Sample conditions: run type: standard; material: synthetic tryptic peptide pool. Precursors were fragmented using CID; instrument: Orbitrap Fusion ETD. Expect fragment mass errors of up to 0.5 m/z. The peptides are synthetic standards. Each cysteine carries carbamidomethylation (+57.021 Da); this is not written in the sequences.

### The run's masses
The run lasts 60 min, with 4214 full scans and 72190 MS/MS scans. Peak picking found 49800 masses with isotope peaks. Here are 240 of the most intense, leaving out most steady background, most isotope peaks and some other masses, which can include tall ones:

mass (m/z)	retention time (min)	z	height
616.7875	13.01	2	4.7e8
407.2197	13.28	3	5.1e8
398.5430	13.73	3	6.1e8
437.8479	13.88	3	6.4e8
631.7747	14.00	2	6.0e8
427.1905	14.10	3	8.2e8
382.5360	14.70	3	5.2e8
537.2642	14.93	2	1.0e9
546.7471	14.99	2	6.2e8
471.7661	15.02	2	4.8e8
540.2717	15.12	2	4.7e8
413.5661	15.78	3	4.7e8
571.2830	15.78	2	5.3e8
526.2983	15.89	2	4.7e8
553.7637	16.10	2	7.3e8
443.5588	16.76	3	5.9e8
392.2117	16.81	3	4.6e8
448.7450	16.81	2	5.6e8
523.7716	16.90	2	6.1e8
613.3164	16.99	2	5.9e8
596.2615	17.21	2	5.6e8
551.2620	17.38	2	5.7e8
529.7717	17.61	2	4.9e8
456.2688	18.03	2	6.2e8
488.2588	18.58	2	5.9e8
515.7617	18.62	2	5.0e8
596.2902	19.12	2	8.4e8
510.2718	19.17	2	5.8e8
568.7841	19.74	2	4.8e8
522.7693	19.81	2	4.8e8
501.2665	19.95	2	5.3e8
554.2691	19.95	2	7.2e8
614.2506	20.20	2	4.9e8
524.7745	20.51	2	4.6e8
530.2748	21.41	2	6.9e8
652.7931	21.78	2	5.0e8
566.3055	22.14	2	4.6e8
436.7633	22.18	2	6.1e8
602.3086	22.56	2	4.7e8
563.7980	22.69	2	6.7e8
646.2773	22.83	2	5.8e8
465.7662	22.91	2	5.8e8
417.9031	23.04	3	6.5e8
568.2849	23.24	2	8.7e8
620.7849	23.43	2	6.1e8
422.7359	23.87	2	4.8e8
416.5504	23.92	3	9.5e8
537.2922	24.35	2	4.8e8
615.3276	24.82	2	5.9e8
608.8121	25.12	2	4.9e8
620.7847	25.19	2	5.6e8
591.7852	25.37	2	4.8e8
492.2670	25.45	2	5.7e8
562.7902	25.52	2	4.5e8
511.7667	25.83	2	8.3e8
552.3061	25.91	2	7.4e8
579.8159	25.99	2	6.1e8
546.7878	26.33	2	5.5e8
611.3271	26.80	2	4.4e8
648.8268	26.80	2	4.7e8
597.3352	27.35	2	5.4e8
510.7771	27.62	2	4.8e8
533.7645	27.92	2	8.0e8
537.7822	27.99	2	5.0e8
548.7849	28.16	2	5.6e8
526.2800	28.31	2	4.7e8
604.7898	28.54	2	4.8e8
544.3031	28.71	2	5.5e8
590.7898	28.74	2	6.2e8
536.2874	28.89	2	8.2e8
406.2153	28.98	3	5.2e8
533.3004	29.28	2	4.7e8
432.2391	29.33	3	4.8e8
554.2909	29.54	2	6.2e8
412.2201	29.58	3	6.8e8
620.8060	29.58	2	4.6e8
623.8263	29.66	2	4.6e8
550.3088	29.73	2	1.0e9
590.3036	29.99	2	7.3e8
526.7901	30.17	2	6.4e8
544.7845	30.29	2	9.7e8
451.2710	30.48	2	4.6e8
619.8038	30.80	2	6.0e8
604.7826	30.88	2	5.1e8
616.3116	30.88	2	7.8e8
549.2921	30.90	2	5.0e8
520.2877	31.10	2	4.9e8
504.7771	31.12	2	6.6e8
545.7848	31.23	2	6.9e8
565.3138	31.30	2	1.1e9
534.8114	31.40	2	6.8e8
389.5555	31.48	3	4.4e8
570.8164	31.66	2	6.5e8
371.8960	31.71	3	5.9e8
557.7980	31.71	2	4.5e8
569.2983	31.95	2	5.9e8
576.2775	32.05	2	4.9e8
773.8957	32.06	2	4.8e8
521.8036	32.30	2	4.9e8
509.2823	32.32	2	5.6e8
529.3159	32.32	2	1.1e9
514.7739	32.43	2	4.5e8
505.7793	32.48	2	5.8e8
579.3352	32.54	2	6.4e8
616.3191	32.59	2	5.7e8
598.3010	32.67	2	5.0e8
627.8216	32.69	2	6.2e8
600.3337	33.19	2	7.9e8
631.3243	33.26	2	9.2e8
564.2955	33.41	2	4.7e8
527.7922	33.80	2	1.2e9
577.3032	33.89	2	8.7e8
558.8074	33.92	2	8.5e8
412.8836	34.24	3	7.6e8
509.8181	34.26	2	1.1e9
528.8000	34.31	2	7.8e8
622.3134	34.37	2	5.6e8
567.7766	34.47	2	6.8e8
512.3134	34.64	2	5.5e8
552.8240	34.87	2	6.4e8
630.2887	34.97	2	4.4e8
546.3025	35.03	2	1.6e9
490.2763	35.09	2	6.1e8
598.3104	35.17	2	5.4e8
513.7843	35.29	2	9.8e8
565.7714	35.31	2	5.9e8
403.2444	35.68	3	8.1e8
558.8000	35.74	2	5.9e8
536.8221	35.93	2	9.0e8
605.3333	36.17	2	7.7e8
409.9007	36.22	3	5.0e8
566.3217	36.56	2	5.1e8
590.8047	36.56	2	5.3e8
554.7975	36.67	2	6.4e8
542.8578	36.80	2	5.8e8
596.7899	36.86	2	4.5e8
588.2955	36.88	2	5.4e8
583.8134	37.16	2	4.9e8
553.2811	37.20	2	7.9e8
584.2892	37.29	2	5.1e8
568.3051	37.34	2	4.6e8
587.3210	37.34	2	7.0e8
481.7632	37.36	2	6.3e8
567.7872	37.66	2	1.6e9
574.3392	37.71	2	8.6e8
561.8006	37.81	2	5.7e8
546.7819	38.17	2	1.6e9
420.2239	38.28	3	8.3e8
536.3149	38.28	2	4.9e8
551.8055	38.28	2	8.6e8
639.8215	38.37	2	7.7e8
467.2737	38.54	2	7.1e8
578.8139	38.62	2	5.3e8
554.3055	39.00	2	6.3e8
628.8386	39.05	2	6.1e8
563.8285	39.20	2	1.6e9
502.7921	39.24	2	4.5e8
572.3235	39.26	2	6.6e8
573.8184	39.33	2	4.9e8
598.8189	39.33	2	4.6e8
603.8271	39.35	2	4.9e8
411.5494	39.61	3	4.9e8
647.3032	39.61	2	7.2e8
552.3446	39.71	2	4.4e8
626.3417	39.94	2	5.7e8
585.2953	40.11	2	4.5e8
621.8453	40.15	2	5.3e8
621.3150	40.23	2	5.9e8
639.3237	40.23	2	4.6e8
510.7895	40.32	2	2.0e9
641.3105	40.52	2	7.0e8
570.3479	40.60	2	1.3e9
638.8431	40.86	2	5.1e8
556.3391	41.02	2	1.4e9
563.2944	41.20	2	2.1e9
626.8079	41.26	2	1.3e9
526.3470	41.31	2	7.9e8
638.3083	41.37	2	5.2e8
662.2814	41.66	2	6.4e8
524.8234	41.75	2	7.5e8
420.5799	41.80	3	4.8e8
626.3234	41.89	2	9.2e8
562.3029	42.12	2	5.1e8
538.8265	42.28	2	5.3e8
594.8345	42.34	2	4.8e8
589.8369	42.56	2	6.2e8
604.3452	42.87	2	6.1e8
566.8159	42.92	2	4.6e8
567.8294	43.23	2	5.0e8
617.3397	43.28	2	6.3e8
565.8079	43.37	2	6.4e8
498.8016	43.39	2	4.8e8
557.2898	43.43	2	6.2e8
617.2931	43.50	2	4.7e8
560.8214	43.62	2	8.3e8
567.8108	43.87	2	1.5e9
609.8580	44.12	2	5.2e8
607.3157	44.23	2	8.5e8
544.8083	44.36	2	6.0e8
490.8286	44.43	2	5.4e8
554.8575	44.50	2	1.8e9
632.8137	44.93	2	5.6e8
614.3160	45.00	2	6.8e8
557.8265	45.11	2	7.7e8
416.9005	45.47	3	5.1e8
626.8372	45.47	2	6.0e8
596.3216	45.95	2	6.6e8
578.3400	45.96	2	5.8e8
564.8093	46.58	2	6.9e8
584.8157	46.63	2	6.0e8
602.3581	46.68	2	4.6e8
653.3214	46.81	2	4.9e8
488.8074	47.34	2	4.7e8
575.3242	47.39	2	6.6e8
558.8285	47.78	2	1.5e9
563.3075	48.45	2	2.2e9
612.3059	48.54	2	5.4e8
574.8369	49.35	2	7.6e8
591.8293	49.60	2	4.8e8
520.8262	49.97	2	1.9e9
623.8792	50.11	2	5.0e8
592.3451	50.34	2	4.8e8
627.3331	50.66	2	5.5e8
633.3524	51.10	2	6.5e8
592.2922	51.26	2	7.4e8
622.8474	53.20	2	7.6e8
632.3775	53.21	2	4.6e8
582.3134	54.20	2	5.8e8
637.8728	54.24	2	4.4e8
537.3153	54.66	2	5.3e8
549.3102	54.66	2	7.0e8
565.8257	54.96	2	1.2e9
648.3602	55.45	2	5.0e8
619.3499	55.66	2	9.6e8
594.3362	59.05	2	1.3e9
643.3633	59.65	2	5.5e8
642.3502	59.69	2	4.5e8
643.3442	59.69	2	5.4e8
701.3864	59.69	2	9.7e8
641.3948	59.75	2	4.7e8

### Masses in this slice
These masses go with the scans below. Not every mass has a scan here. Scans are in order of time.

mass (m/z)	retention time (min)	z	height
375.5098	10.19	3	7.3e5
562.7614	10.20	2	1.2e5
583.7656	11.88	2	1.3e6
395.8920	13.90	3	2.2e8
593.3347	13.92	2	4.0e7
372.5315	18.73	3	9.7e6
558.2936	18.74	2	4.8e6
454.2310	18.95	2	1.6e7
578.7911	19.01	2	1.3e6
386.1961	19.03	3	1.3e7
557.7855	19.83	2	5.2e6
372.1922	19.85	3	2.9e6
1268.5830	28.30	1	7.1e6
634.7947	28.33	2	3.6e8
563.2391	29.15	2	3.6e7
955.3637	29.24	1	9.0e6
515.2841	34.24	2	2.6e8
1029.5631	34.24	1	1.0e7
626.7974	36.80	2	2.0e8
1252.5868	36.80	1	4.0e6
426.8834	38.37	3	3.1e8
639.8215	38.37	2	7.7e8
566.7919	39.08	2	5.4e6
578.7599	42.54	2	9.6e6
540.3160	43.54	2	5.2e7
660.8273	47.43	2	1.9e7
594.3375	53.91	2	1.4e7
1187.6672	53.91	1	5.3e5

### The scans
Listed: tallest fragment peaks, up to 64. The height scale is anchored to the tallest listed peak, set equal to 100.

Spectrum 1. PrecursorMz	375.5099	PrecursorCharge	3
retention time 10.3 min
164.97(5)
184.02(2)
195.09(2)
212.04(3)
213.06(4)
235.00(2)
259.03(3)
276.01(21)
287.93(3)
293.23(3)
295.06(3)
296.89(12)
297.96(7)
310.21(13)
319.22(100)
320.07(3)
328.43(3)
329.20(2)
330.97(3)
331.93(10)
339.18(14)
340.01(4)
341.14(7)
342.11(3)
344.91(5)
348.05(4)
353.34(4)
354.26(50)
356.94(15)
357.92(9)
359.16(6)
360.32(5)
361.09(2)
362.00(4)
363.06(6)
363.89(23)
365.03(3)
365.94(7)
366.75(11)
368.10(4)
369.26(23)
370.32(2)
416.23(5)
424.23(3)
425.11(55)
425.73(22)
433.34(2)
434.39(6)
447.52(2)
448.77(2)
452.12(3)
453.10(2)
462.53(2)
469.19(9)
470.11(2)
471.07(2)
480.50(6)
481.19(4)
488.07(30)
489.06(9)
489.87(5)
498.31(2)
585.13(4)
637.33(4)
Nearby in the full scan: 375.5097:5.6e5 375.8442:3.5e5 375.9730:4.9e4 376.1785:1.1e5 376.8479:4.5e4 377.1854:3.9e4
Marked peaks: b2+ at 276.01, y6++ at 319.22, y3+ at 341.14, y8++ at 425.11, y4+ at 469.19, b4+ at 488.07, b4+ iso1 at 489.06, b5+ at 585.13, y6+ at 637.33
Hits: {"M[Oxidation]QPDPAQGHK": "99%"}

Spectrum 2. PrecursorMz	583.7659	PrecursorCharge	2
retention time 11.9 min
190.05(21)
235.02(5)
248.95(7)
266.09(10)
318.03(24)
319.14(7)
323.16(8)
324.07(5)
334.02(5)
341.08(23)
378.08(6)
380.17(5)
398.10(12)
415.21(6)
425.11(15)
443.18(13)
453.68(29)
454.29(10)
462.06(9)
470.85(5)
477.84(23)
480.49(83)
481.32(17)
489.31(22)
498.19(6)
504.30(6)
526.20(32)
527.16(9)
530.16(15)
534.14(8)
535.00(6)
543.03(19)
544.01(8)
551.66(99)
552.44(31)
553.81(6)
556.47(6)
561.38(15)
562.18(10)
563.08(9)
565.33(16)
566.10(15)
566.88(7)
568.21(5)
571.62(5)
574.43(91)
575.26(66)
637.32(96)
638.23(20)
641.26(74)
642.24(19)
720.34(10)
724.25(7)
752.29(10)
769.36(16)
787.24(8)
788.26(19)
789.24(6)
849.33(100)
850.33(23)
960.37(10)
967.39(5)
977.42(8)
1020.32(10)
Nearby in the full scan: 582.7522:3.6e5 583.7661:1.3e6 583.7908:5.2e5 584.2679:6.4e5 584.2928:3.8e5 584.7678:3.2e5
Relative to scan 1, this peptide measures about 42.01 Da heavier. Recurring here: scan 1's y3+, y6+ and y8++. Shifted by that mass: that scan's b2+ to 318.03, b4+ to 530.16.
Marked peaks: b1+ at 190.05, y2-H2O+ at 266.09, b2+ at 318.03, y3-H2O+ at 323.16, y3+ at 341.08, b3-NH3+ at 398.10, b3+ at 415.21, y8++ at 425.11, y9++ at 489.31, b4+ at 530.16, precursor-H2O++ at 574.43, y6+ at 637.32, y6+ iso1 at 638.23, y7+ at 752.29, y8+ at 849.33, y8+ iso1 at 850.33, y9-NH3+ at 960.37, y9+ at 977.42, b9+ at 1020.32
Hits: {"[Acetyl]-M[Oxidation]QPDPAQGHK": "90%"}

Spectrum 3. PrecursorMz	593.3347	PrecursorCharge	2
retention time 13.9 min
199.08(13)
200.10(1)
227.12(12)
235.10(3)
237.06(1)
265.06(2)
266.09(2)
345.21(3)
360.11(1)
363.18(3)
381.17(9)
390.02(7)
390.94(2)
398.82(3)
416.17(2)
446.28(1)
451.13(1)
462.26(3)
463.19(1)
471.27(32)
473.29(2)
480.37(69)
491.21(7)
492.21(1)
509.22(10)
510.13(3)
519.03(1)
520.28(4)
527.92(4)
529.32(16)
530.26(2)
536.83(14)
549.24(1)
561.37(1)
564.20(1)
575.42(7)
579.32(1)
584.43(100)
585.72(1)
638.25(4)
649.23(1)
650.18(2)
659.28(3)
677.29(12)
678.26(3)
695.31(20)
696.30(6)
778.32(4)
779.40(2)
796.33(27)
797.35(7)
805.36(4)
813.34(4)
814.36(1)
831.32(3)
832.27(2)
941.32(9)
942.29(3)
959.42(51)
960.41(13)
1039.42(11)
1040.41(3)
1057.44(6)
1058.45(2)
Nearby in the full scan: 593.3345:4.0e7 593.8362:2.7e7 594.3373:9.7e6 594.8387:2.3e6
Marked peaks: a2+ at 199.08, b2+ at 227.12, y3-H2O+ at 363.18, y3+ at 381.17, y7++ at 398.82, y8-H2O++ at 471.27, y8++ at 480.37, y4+ at 509.22, y4+ iso1 at 510.13, y9++ at 536.83, precursor-H2O++ at 584.43, y5+ at 638.25, b6-H2O+ at 659.28, b6+ at 677.29, y6+ at 695.31, y6+ iso1 at 696.30, y7-H2O+ at 778.32, y7+ at 796.33, y7+ iso1 at 797.35, b7+ at 805.36, y8-H2O+ at 941.32, y8-H2O+ iso1 at 942.29, y8+ at 959.42, y8+ iso1 at 960.41, b9+ at 1039.42, b9+ iso1 at 1040.41
Hits: {"IIYTGEKPHK": "99%"}

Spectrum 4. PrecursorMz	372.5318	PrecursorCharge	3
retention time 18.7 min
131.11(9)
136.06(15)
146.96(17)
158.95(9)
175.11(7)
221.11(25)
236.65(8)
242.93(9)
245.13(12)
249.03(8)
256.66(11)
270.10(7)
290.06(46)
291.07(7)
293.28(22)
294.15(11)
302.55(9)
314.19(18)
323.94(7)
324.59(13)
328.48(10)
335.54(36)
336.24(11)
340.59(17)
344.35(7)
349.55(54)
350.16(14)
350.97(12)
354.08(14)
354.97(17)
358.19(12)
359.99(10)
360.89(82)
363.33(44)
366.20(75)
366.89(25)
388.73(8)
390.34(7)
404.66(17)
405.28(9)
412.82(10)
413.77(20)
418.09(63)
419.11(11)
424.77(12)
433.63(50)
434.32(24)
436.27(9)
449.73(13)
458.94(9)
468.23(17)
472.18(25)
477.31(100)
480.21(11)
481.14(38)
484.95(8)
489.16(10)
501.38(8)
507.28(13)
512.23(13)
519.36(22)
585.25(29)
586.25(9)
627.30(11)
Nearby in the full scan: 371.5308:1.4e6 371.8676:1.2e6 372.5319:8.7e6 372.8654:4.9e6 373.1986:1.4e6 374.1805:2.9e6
Marked peaks: y1+ at 175.11, y4++ at 245.13, b4++ at 256.66, b2+ at 270.10, y2+ at 290.06, y5++ at 302.55, b5++ at 314.19, b6++ at 349.55, b7++ at 413.77, y3+ at 418.09, y3+ iso1 at 419.11, y4+ at 489.16, b4+ at 512.23, b5+ at 627.30
Hits: {"LRLEDAQDR": "99%"}

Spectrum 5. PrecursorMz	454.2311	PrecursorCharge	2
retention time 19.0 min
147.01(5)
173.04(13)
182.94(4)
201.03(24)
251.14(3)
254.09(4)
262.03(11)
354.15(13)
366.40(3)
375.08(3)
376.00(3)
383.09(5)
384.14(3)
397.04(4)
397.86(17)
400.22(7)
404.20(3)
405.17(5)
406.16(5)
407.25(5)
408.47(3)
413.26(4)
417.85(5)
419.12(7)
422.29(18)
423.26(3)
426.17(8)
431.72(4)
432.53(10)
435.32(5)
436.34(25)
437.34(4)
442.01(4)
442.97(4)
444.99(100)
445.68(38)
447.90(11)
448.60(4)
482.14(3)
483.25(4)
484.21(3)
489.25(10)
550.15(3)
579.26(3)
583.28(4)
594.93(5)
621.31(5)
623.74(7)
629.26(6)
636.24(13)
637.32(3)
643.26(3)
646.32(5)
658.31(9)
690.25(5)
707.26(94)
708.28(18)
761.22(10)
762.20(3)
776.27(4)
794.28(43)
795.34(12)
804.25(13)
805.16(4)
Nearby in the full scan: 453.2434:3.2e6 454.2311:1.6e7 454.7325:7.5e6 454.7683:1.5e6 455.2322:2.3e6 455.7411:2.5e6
Marked peaks: y1+ at 147.01, a2+ at 173.04, b2-H2O+ at 182.94, b2+ at 201.03, b3-H2O+ at 254.09, y2+ at 262.03, y6++ at 354.15, y3+ at 375.08, y7++ at 397.86, b4+ at 419.12, precursor-H2O++ at 444.99, y4+ at 489.25, b6-NH3+ at 629.26, y5+ at 636.24, y5+ iso1 at 637.32, b6+ at 646.32, y6-NH3+ at 690.25, y6+ at 707.26, y6+ iso1 at 708.28, b7+ at 761.22, b7+ iso1 at 762.20, y7-H2O+ at 776.27, y7+ at 794.28, y7+ iso1 at 795.34
Hits: {"LSAM[Oxidation]NLDK": "99%"}

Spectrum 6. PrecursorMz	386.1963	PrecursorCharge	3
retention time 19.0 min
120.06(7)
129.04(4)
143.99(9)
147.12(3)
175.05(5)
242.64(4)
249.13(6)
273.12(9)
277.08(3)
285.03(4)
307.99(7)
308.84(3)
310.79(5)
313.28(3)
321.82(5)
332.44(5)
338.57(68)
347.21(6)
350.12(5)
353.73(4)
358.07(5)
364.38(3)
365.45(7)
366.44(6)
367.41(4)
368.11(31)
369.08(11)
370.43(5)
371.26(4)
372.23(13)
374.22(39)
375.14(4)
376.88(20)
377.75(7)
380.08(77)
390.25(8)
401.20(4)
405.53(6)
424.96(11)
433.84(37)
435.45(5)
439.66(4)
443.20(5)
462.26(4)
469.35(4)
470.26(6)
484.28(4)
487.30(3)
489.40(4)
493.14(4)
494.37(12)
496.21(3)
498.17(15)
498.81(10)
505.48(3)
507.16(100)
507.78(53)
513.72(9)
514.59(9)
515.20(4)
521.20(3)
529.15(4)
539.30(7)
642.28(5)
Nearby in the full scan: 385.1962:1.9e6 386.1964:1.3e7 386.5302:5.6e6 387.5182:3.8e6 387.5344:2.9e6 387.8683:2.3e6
Marked peaks: imm F at 120.06, b1+ at 143.99, y1+ at 147.12, b2-H2O+ at 273.12, y9+++ at 338.57, y3+ at 347.21, y8-H2O++ at 424.96, y8++ at 433.84, y4+ at 484.28, y9-H2O++ or b4-NH3+ at 498.17, y9++ at 507.16, b4+ at 515.20, y6+ at 642.28
Hits: {"[Acetyl]-TFSHSAHLSK": "85%"}

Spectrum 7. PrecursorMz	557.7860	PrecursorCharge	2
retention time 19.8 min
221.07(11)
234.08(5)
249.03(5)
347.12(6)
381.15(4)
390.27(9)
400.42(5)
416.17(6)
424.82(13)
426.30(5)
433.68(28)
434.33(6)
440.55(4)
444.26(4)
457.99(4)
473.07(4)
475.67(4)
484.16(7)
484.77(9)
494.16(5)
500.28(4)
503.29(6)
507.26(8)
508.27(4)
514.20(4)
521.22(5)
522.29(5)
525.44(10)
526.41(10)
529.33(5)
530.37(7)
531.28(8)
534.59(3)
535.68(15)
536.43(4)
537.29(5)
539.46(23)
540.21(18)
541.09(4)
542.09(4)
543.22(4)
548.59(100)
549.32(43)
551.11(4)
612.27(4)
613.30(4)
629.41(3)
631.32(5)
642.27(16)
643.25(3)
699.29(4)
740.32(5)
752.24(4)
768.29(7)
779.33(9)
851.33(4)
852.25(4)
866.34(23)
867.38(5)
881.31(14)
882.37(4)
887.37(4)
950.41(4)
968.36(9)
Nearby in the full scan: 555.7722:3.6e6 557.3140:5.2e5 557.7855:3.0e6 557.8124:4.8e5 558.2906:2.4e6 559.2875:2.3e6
Against scan 6, this peptide measures about 42.01 Da lighter. The peaks in common include scan 6's y3+, y4+, y6+, y8++ and y9++. Moved by the same mass: that scan's b4+ to 473.07.
Marked peaks: a2+ at 221.07, y2+ at 234.08, b2+ at 249.03, y3+ at 347.12, y7++ at 390.27, y8-H2O++ at 424.82, y8++ at 433.68, b4+ at 473.07, y4+ at 484.16, b9++ at 484.77, y9++ at 507.26, y5-H2O+ at 537.29, precursor-H2O++ at 548.59, b6+ at 631.32, y6+ at 642.27, y6+ iso1 at 643.25, b7+ at 768.29, y7+ at 779.33, y8+ at 866.34, y8+ iso1 at 867.38, b8+ at 881.31, b8+ iso1 at 882.37, b9-H2O+ at 950.41, b9+ at 968.36
Hits: {"TFSHSAHLSK": "99%"}

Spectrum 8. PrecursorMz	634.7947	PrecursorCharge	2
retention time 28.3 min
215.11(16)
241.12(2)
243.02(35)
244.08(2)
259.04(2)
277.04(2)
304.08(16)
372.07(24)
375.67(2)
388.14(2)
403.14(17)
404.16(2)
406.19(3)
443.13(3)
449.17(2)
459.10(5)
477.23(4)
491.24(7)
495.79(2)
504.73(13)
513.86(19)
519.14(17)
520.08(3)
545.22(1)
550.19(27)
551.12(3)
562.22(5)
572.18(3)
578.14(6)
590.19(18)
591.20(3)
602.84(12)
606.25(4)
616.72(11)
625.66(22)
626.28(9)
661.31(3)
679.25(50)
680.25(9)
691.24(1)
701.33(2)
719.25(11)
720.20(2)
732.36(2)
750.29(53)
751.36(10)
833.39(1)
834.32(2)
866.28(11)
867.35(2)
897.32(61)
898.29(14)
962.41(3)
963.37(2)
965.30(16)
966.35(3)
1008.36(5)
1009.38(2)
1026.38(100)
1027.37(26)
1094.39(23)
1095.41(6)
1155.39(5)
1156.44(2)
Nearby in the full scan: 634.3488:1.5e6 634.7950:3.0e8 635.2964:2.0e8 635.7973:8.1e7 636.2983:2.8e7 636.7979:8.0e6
Marked peaks: a2+ at 215.11, b2+ at 243.02, y2+ at 304.08, b3+ at 372.07, y3+ at 403.14, y3+ iso1 at 404.16, a4+ at 491.24, y8-H2O++ at 504.73, y8++ at 513.86, b4+ at 519.14, b4+ iso1 at 520.08, y4+ at 550.19, y4+ iso1 at 551.12, a5+ at 562.22, b5-H2O+ at 572.18, y9++ at 578.14, b5+ at 590.19, b5+ iso1 at 591.20, precursor-H2O++ at 625.66, y5-H2O+ at 661.31, y5+ at 679.25, y5+ iso1 at 680.25, b6+ at 719.25, b6+ iso1 at 720.20, y6+ at 750.29, y6+ iso1 at 751.36, b7+ at 866.28, b7+ iso1 at 867.35, y7+ at 897.32, y7+ iso1 at 898.29, b8+ at 965.30, b8+ iso1 at 966.35, y8-H2O+ at 1008.36, y8+ at 1026.38, y8+ iso1 at 1027.37, b9+ at 1094.39, b9+ iso1 at 1095.41, y9+ at 1155.39, y9+ iso1 at 1156.44
Hits: {"IEEFAEM[Oxidation]VER": "99%"}

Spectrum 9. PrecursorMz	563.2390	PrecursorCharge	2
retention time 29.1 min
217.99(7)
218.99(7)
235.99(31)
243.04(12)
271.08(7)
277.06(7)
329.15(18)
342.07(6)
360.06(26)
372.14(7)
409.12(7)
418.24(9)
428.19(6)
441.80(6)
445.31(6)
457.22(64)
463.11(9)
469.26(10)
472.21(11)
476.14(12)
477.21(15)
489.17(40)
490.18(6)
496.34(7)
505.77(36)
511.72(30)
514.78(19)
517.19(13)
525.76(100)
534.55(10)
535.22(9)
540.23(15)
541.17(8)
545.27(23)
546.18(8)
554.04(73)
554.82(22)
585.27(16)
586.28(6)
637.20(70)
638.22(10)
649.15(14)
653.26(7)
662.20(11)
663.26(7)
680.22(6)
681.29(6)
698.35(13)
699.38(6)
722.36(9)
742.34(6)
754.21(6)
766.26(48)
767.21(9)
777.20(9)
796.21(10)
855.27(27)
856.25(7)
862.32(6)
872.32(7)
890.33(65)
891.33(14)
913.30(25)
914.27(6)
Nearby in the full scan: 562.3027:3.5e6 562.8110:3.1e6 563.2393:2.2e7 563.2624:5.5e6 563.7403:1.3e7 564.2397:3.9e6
Marked peaks: y2-H2O+ at 217.99, y2+ at 235.99, b3-H2O+ at 342.07, b3+ at 360.06, y7++ at 457.22, y4+ at 477.21, b4+ at 489.17, b4+ iso1 at 490.18, y8++ at 505.77, b8++ at 525.76, precursor-H2O++ at 554.04, y5+ at 637.20, y5+ iso1 at 638.22, b5+ at 649.15, y6+ at 766.26, y6+ iso1 at 767.21, b6+ at 777.20, a7+ at 862.32, b7-H2O+ at 872.32, b7+ at 890.33, b7+ iso1 at 891.33, y7+ at 913.30, y7+ iso1 at 914.27
Hits: {"DPFECKICG": "99%"}

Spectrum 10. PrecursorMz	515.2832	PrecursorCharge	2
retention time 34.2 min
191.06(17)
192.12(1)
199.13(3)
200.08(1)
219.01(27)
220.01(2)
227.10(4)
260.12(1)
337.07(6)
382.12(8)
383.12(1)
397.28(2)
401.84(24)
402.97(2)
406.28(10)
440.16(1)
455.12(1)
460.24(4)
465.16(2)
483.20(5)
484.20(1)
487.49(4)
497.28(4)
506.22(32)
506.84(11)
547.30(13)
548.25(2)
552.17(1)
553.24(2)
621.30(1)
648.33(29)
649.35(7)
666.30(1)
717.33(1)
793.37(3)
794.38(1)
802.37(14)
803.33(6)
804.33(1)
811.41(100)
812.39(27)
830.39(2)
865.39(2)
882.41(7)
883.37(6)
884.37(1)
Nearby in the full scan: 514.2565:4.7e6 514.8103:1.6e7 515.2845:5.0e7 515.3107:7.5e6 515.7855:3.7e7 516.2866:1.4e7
Marked peaks: a2+ at 191.06, b2+ at 219.01, y2+ at 260.12, b3+ at 382.12, b3+ iso1 at 383.12, y7-H2O++ at 397.28, y7++ at 406.28, y4+ at 460.24, b4+ at 483.20, b4+ iso1 at 484.20, precursor-H2O++ at 506.22, y5+ at 547.30, y5+ iso1 at 548.25, y6+ at 648.33, y6+ iso1 at 649.35, y7-H2O+ at 793.37, y7+ at 811.41, y7+ iso1 at 812.39, y8+ at 882.41, b8+ at 883.37, b8+ iso1 at 884.37
Hits: {"FAYTSSLIK": "99%"}

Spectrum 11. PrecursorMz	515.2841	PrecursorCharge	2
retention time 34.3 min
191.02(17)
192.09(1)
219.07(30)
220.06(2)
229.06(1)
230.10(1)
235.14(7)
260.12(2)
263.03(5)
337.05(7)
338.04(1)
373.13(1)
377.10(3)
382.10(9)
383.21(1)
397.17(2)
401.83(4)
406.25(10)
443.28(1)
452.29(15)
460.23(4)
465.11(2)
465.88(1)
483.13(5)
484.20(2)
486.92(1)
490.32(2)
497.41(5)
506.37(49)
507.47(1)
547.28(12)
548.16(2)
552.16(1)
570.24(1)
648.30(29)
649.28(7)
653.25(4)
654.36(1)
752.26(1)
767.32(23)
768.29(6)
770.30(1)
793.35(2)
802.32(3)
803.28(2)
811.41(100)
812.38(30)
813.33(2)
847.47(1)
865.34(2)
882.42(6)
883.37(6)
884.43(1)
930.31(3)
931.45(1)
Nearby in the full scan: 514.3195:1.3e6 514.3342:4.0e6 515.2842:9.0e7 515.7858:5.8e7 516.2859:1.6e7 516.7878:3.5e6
Same precursor as scan 10 and at about the same time. The peaks in common include scan 10's b4+, b8+, y4+, y5+, y6+, y7+, y7++ and y8+.
Marked peaks: a2+ at 191.02, b2+ at 219.07, b3+ at 382.10, b3+ iso1 at 383.21, y7++ at 406.25, y4+ at 460.23, b4-H2O+ at 465.11, b4+ at 483.13, b4+ iso1 at 484.20, precursor-H2O++ at 506.37, y5+ at 547.28, y5+ iso1 at 548.16, y6+ at 648.30, y6+ iso1 at 649.28, y7-H2O+ at 793.35, y7+ at 811.41, y7+ iso1 at 812.38, y8+ at 882.42, b8+ at 883.37, b8+ iso1 at 884.43
Hits: {"FAYTSSLIK": "99%"}

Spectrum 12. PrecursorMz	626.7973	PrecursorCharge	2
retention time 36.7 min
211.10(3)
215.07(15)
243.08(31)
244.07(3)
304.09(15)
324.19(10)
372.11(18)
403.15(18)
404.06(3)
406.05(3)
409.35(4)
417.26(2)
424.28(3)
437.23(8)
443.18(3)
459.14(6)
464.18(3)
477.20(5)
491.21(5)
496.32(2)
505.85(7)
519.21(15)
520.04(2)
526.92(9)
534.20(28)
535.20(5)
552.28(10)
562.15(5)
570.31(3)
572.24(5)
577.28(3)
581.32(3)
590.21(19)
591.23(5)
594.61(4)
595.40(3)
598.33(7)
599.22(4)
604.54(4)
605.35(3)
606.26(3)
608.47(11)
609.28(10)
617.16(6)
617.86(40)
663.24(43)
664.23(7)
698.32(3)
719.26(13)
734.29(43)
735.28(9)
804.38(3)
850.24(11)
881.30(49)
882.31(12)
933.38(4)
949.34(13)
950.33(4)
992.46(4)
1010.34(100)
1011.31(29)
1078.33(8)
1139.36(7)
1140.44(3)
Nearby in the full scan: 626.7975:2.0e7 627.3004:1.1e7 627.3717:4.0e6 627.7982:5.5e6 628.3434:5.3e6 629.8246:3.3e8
Compared with scan 8, the neutral mass is about 15.99 Da lighter. The peaks in common include scan 8's b2+, b3+, b4+, b5+, b6+, y2+ and y3+. Moved by the same mass: that scan's b7+ to 850.24, b8+ to 949.34, b9+ to 1078.33, y4+ to 534.20, y5+ to 663.24.
Marked peaks: a2+ at 215.07, b2+ at 243.08, y2+ at 304.09, b3+ at 372.11, y3+ at 403.15, y3+ iso1 at 404.06, a4+ at 491.21, y8++ at 505.85, b4+ at 519.21, b4+ iso1 at 520.04, y4+ at 534.20, y4+ iso1 at 535.20, y9++ at 570.31, b5-H2O+ at 572.24, b5+ at 590.21, b5+ iso1 at 591.23, precursor-H2O++ at 617.86, y5+ at 663.24, y5+ iso1 at 664.23, b6+ at 719.26, y6+ at 734.29, y6+ iso1 at 735.28, b7+ at 850.24, y7+ at 881.30, y7+ iso1 at 882.31, b8+ at 949.34, b8+ iso1 at 950.33, y8-H2O+ at 992.46, y8+ at 1010.34, y8+ iso1 at 1011.31, b9+ at 1078.33, y9+ at 1139.36, y9+ iso1 at 1140.44
Hits: {"IEEFAEMVER": "99%"}

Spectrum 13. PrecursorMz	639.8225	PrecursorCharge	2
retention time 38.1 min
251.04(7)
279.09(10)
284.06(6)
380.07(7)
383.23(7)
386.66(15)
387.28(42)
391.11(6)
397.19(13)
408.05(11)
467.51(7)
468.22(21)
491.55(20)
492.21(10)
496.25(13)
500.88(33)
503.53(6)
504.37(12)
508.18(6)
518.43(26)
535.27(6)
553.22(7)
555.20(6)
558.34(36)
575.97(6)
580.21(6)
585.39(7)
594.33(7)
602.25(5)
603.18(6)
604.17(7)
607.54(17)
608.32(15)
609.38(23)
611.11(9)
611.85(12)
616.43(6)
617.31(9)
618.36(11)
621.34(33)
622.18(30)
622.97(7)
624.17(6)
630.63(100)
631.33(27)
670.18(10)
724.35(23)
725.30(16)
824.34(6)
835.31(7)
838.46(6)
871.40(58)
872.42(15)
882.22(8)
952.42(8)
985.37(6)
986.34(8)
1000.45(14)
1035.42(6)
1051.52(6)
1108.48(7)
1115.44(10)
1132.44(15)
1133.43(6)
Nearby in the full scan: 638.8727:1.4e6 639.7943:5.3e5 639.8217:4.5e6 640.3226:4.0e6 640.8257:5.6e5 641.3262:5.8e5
Marked peaks: a2+ at 251.04, b2+ at 279.09, y2+ at 284.06, y3+ at 397.19, b3+ at 408.05, y4+ at 496.25, y8++ at 500.88, b4+ at 555.20, y9++ at 558.34, y5+ at 609.38, precursor-H2O++ at 630.63, b5+ at 670.18, y6+ at 724.35, y7+ at 871.40, y7+ iso1 at 872.42, b7+ at 882.22, y8+ at 1000.45, y9+ at 1115.44, b9+ at 1132.44, b9+ iso1 at 1133.43
Hits: {"YDEFDLVLHK": "99%"}

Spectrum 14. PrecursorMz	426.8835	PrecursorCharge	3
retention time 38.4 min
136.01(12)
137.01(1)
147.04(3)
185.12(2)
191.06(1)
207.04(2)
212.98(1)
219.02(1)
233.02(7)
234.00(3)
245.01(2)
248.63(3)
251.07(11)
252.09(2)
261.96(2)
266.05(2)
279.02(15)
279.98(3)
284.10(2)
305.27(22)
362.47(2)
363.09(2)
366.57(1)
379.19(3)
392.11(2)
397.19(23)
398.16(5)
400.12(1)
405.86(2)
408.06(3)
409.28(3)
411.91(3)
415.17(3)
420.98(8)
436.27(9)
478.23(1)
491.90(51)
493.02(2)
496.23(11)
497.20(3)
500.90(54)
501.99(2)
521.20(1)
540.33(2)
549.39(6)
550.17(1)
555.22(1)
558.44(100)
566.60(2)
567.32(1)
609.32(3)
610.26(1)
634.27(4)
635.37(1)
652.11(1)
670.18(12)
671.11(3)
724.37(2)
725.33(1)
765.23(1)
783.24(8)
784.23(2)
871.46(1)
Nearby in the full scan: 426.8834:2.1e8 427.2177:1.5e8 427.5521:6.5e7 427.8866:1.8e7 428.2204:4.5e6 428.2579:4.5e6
The same neutral mass as scan 13, in a different charge state and at about the same time. Recurring here: scan 13's b2+, b3+, b5+, y3+, y4+, y5+, y8++ and y9++.
Marked peaks: imm Y at 136.01, y1+ at 147.04, y4++ at 248.63, a2+ at 251.07, b2+ at 279.02, y5++ at 305.27, y3-H2O+ at 379.19, y3+ at 397.19, y3+ iso1 at 398.16, b3+ at 408.06, precursor-H2O+++ at 420.98, y7++ at 436.27, y8-H2O++ at 491.90, y4+ at 496.23, y4+ iso1 at 497.20, y8++ at 500.90, y9-H2O++ at 549.39, y9++ at 558.44, y5+ at 609.32, y5+ iso1 at 610.26, b5+ at 670.18, b5+ iso1 at 671.11, b6+ at 783.24, b6+ iso1 at 784.23
Hits: {"YDEFDLVLHK": "99%"}

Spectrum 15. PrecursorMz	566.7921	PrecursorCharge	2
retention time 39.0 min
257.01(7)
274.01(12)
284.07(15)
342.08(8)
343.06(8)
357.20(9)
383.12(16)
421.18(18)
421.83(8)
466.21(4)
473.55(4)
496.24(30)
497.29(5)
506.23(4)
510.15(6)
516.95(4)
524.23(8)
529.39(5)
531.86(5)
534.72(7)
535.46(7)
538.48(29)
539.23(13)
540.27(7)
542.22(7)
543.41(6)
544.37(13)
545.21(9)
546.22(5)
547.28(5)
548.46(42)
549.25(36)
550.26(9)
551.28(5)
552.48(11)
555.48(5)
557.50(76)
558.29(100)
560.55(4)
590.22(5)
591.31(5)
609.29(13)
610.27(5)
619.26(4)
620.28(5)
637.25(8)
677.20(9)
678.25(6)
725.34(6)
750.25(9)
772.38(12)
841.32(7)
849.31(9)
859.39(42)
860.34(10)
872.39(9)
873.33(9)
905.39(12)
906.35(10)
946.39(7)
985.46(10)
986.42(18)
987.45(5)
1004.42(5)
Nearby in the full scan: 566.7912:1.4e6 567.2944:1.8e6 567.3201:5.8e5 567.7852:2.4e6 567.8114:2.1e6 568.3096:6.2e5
Marked peaks: b2+ at 274.01, y2+ at 284.07, b3-H2O+ at 343.06, y3+ at 383.12, y7-H2O++ at 421.18, y4+ at 496.24, y4+ iso1 at 497.29, b4-H2O+ at 506.23, b4+ at 524.23, precursor-H2O++ at 557.50, y5+ at 609.29, y5+ iso1 at 610.27, b5-H2O+ at 619.26, b5+ at 637.25, b6+ at 750.25, y6+ at 772.38, y7-H2O+ at 841.32, b7+ at 849.31, y7+ at 859.39, y7+ iso1 at 860.34, y8+ at 946.39, b8+ at 986.42, b8+ iso1 at 987.45
Hits: {"WSSYLLVHQ": "99%"}

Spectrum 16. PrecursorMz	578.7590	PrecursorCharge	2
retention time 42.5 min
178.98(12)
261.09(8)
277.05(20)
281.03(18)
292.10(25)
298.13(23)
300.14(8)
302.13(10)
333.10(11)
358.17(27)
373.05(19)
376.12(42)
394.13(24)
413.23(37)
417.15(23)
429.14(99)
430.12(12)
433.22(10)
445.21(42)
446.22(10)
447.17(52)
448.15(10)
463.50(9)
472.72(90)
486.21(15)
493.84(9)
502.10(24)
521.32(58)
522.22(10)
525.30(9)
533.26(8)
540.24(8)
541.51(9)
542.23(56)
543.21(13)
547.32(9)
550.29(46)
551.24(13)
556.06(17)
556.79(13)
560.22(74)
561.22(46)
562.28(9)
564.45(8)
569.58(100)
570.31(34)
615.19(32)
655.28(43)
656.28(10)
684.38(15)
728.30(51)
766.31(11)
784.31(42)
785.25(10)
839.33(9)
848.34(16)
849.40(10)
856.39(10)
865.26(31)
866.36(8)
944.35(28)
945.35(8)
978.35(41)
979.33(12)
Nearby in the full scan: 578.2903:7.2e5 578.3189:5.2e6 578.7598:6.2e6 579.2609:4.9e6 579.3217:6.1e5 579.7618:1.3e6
Marked peaks: y1+ at 178.98, y2+ at 292.10, b3+ at 373.05, y3+ at 429.14, y3+ iso1 at 430.12, y7++ at 472.72, b4+ at 502.10, y8++ at 521.32, y4+ at 542.23, y4+ iso1 at 543.21, precursor-H2O++ at 569.58, b5+ at 615.19, y5+ at 655.28, y5+ iso1 at 656.28, b6+ at 728.30, y6-H2O+ at 766.31, y6+ at 784.31, y6+ iso1 at 785.25, b7+ at 865.26, b7+ iso1 at 866.36, y7+ at 944.35, y7+ iso1 at 945.35, b8+ at 978.35, b8+ iso1 at 979.33
Hits: {"DPCELLHLC": "99%"}

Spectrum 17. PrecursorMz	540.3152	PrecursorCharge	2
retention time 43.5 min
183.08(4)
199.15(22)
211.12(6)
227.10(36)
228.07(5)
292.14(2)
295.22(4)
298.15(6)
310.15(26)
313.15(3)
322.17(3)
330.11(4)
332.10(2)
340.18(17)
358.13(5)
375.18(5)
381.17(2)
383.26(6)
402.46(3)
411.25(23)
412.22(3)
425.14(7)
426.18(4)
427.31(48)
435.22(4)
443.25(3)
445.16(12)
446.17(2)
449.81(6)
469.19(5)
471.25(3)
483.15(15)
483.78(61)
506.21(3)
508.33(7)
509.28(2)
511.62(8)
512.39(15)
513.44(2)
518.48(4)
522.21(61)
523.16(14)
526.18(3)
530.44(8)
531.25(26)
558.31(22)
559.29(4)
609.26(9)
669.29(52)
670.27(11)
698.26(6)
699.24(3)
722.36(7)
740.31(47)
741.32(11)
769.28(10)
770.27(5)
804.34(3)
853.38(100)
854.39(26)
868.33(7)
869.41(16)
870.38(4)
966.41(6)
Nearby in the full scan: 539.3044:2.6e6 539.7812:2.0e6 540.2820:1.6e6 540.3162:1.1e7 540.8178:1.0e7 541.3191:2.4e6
Marked peaks: a2+ at 199.15, b2+ at 227.10, b3-H2O+ at 322.17, b3+ at 340.18, a4+ at 383.26, b4+ at 411.25, b4+ iso1 at 412.22, y3+ at 425.14, y7++ at 427.31, y8++ at 483.78, y4+ at 522.21, y4+ iso1 at 523.16, precursor-H2O++ at 531.25, b5+ at 558.31, b5+ iso1 at 559.29, y5+ at 669.29, y5+ iso1 at 670.27, y6-H2O+ at 722.36, y6+ at 740.31, y6+ iso1 at 741.32, y7+ at 853.38, y7+ iso1 at 854.39, y8+ at 966.41
Hits: {"IIIAFPRSY": "99%"}

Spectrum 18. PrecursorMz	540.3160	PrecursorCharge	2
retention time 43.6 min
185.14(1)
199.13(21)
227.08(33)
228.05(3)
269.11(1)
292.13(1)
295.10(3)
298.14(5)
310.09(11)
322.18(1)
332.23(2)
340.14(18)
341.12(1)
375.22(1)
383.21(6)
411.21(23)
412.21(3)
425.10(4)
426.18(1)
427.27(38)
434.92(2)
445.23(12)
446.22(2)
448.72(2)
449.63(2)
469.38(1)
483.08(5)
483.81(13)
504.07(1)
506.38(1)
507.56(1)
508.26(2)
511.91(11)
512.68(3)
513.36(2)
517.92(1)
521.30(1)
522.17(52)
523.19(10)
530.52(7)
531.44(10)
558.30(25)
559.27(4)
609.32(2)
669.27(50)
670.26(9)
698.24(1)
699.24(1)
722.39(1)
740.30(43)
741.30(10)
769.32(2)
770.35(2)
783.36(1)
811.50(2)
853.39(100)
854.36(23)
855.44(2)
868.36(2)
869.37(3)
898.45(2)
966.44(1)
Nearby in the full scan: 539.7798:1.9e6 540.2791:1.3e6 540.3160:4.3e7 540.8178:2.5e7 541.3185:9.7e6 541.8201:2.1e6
The same precursor as scan 17 and at about the same time. Recurring here: that scan's b5+, y3+, y4+, y5+, y6+, y7+, y7++ and y8++.
Marked peaks: a2+ at 199.13, b2+ at 227.08, b3+ at 340.14, a4+ at 383.21, b4+ at 411.21, b4+ iso1 at 412.21, y3+ at 425.10, y3+ iso1 at 426.18, y7++ at 427.27, y8++ at 483.81, y4+ at 522.17, y4+ iso1 at 523.19, precursor-H2O++ at 531.44, b5+ at 558.30, b5+ iso1 at 559.27, y5+ at 669.27, y5+ iso1 at 670.26, y6+ at 740.30, y6+ iso1 at 741.30, y7+ at 853.39, y7+ iso1 at 854.36
Hits: {"IIIAFPRSY": "99%"}

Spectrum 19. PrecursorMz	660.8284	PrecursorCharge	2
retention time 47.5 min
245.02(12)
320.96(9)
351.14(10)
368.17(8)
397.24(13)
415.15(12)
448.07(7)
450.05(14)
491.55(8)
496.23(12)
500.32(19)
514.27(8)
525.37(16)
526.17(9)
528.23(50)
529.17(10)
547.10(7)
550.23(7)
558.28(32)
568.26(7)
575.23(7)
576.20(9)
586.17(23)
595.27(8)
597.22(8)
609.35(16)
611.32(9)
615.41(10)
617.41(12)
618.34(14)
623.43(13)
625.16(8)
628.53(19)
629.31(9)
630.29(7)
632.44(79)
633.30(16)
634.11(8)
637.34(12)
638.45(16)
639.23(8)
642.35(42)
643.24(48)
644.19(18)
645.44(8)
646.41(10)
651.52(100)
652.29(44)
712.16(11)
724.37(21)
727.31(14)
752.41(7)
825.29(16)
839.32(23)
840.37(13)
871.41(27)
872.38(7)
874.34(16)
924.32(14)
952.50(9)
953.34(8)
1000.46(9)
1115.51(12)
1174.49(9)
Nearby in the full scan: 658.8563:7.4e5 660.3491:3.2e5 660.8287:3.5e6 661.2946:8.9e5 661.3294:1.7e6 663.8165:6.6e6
Against scan 13, the neutral mass is about 42.01 Da heavier. Recurring here: that scan's y3+, y4+, y5+, y6+, y7+, y8+, y9+ and y9++. Moved by the same mass: that scan's b2+ to 320.96, b3+ to 450.05, b4+ to 597.22, b5+ to 712.16, b7+ to 924.32.
Marked peaks: b2+ at 320.96, y3+ at 397.24, b3+ at 450.05, y4+ at 496.23, y9++ at 558.28, b4+ at 597.22, y5+ at 609.35, precursor-H2O++ at 651.52, b5+ at 712.16, y6+ at 724.37, b6+ at 825.29, y7+ at 871.41, y7+ iso1 at 872.38, b7+ at 924.32, y8+ at 1000.46, y9+ at 1115.51, b9+ at 1174.49
Hits: {"[Acetyl]-YDEFDLVLHK": "85%"}

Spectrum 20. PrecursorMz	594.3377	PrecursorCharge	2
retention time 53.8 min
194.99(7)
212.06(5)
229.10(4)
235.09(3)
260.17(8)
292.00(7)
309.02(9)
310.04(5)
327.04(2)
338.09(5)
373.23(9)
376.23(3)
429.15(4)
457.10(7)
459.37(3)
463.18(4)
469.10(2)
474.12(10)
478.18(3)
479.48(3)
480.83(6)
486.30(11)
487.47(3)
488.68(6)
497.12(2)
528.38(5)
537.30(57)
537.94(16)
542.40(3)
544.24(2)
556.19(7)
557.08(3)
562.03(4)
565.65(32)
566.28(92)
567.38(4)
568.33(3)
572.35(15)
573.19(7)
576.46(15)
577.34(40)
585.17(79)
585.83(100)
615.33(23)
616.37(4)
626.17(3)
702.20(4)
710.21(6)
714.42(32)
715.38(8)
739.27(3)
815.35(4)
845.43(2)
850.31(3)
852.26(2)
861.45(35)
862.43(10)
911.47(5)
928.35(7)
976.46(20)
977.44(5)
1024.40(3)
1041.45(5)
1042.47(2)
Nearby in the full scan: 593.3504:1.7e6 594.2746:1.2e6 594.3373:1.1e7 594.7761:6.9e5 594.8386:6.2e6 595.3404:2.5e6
Marked peaks: b2-NH3+ at 194.99, b2+ at 212.06, y2+ at 260.17, b3-H2O+ at 309.02, b3+ at 327.04, y3+ at 373.23, b4-NH3+ at 457.10, b4+ at 474.12, y4+ at 486.30, y4+ iso1 at 487.47, y8++ at 488.68, y9++ at 537.30, b5-NH3+ at 556.19, b5-NH3+ iso1 at 557.08, b5+ at 573.19, precursor-H2O++ at 585.17, y5+ at 615.33, y5+ iso1 at 616.37, b6+ at 702.20, y6+ at 714.42, y6+ iso1 at 715.38, b7+ at 815.35, y7+ at 861.45, y7+ iso1 at 862.43, b8-NH3+ at 911.47, b8+ at 928.35, y8+ at 976.46, y8+ iso1 at 977.44, b9-NH3+ at 1024.40, b9+ at 1041.45, b9+ iso1 at 1042.47
Hits: {"NPDFVELLLK": "99%"}

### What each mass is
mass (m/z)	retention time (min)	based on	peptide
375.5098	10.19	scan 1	M[Oxidation]QPDPAQGHK
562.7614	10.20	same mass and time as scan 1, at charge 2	M[Oxidation]QPDPAQGHK
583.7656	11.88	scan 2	[Acetyl]-M[Oxidation]QPDPAQGHK
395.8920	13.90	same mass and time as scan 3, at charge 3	IIYTGEKPHK
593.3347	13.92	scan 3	IIYTGEKPHK
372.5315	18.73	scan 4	LRLEDAQDR
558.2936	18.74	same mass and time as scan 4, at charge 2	LRLEDAQDR
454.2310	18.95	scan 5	LSAM[Oxidation]NLDK
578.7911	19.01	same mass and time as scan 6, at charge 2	[Acetyl]-TFSHSAHLSK
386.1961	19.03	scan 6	[Acetyl]-TFSHSAHLSK
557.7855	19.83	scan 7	TFSHSAHLSK
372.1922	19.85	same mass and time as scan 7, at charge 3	TFSHSAHLSK
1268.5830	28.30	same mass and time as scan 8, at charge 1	IEEFAEM[Oxidation]VER
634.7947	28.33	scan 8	IEEFAEM[Oxidation]VER
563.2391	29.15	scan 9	DPFECKICG
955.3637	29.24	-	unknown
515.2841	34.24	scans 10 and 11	FAYTSSLIK
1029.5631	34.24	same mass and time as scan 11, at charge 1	FAYTSSLIK
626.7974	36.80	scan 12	IEEFAEMVER
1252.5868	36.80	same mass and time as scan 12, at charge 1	IEEFAEMVER
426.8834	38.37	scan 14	YDEFDLVLHK
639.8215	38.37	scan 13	YDEFDLVLHK
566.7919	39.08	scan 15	WSSYLLVHQ
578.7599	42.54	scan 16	DPCELLHLC
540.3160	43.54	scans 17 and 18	IIIAFPRSY
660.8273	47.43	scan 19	[Acetyl]-YDEFDLVLHK
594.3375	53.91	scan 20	NPDFVELLLK
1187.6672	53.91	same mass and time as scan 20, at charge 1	NPDFVELLLK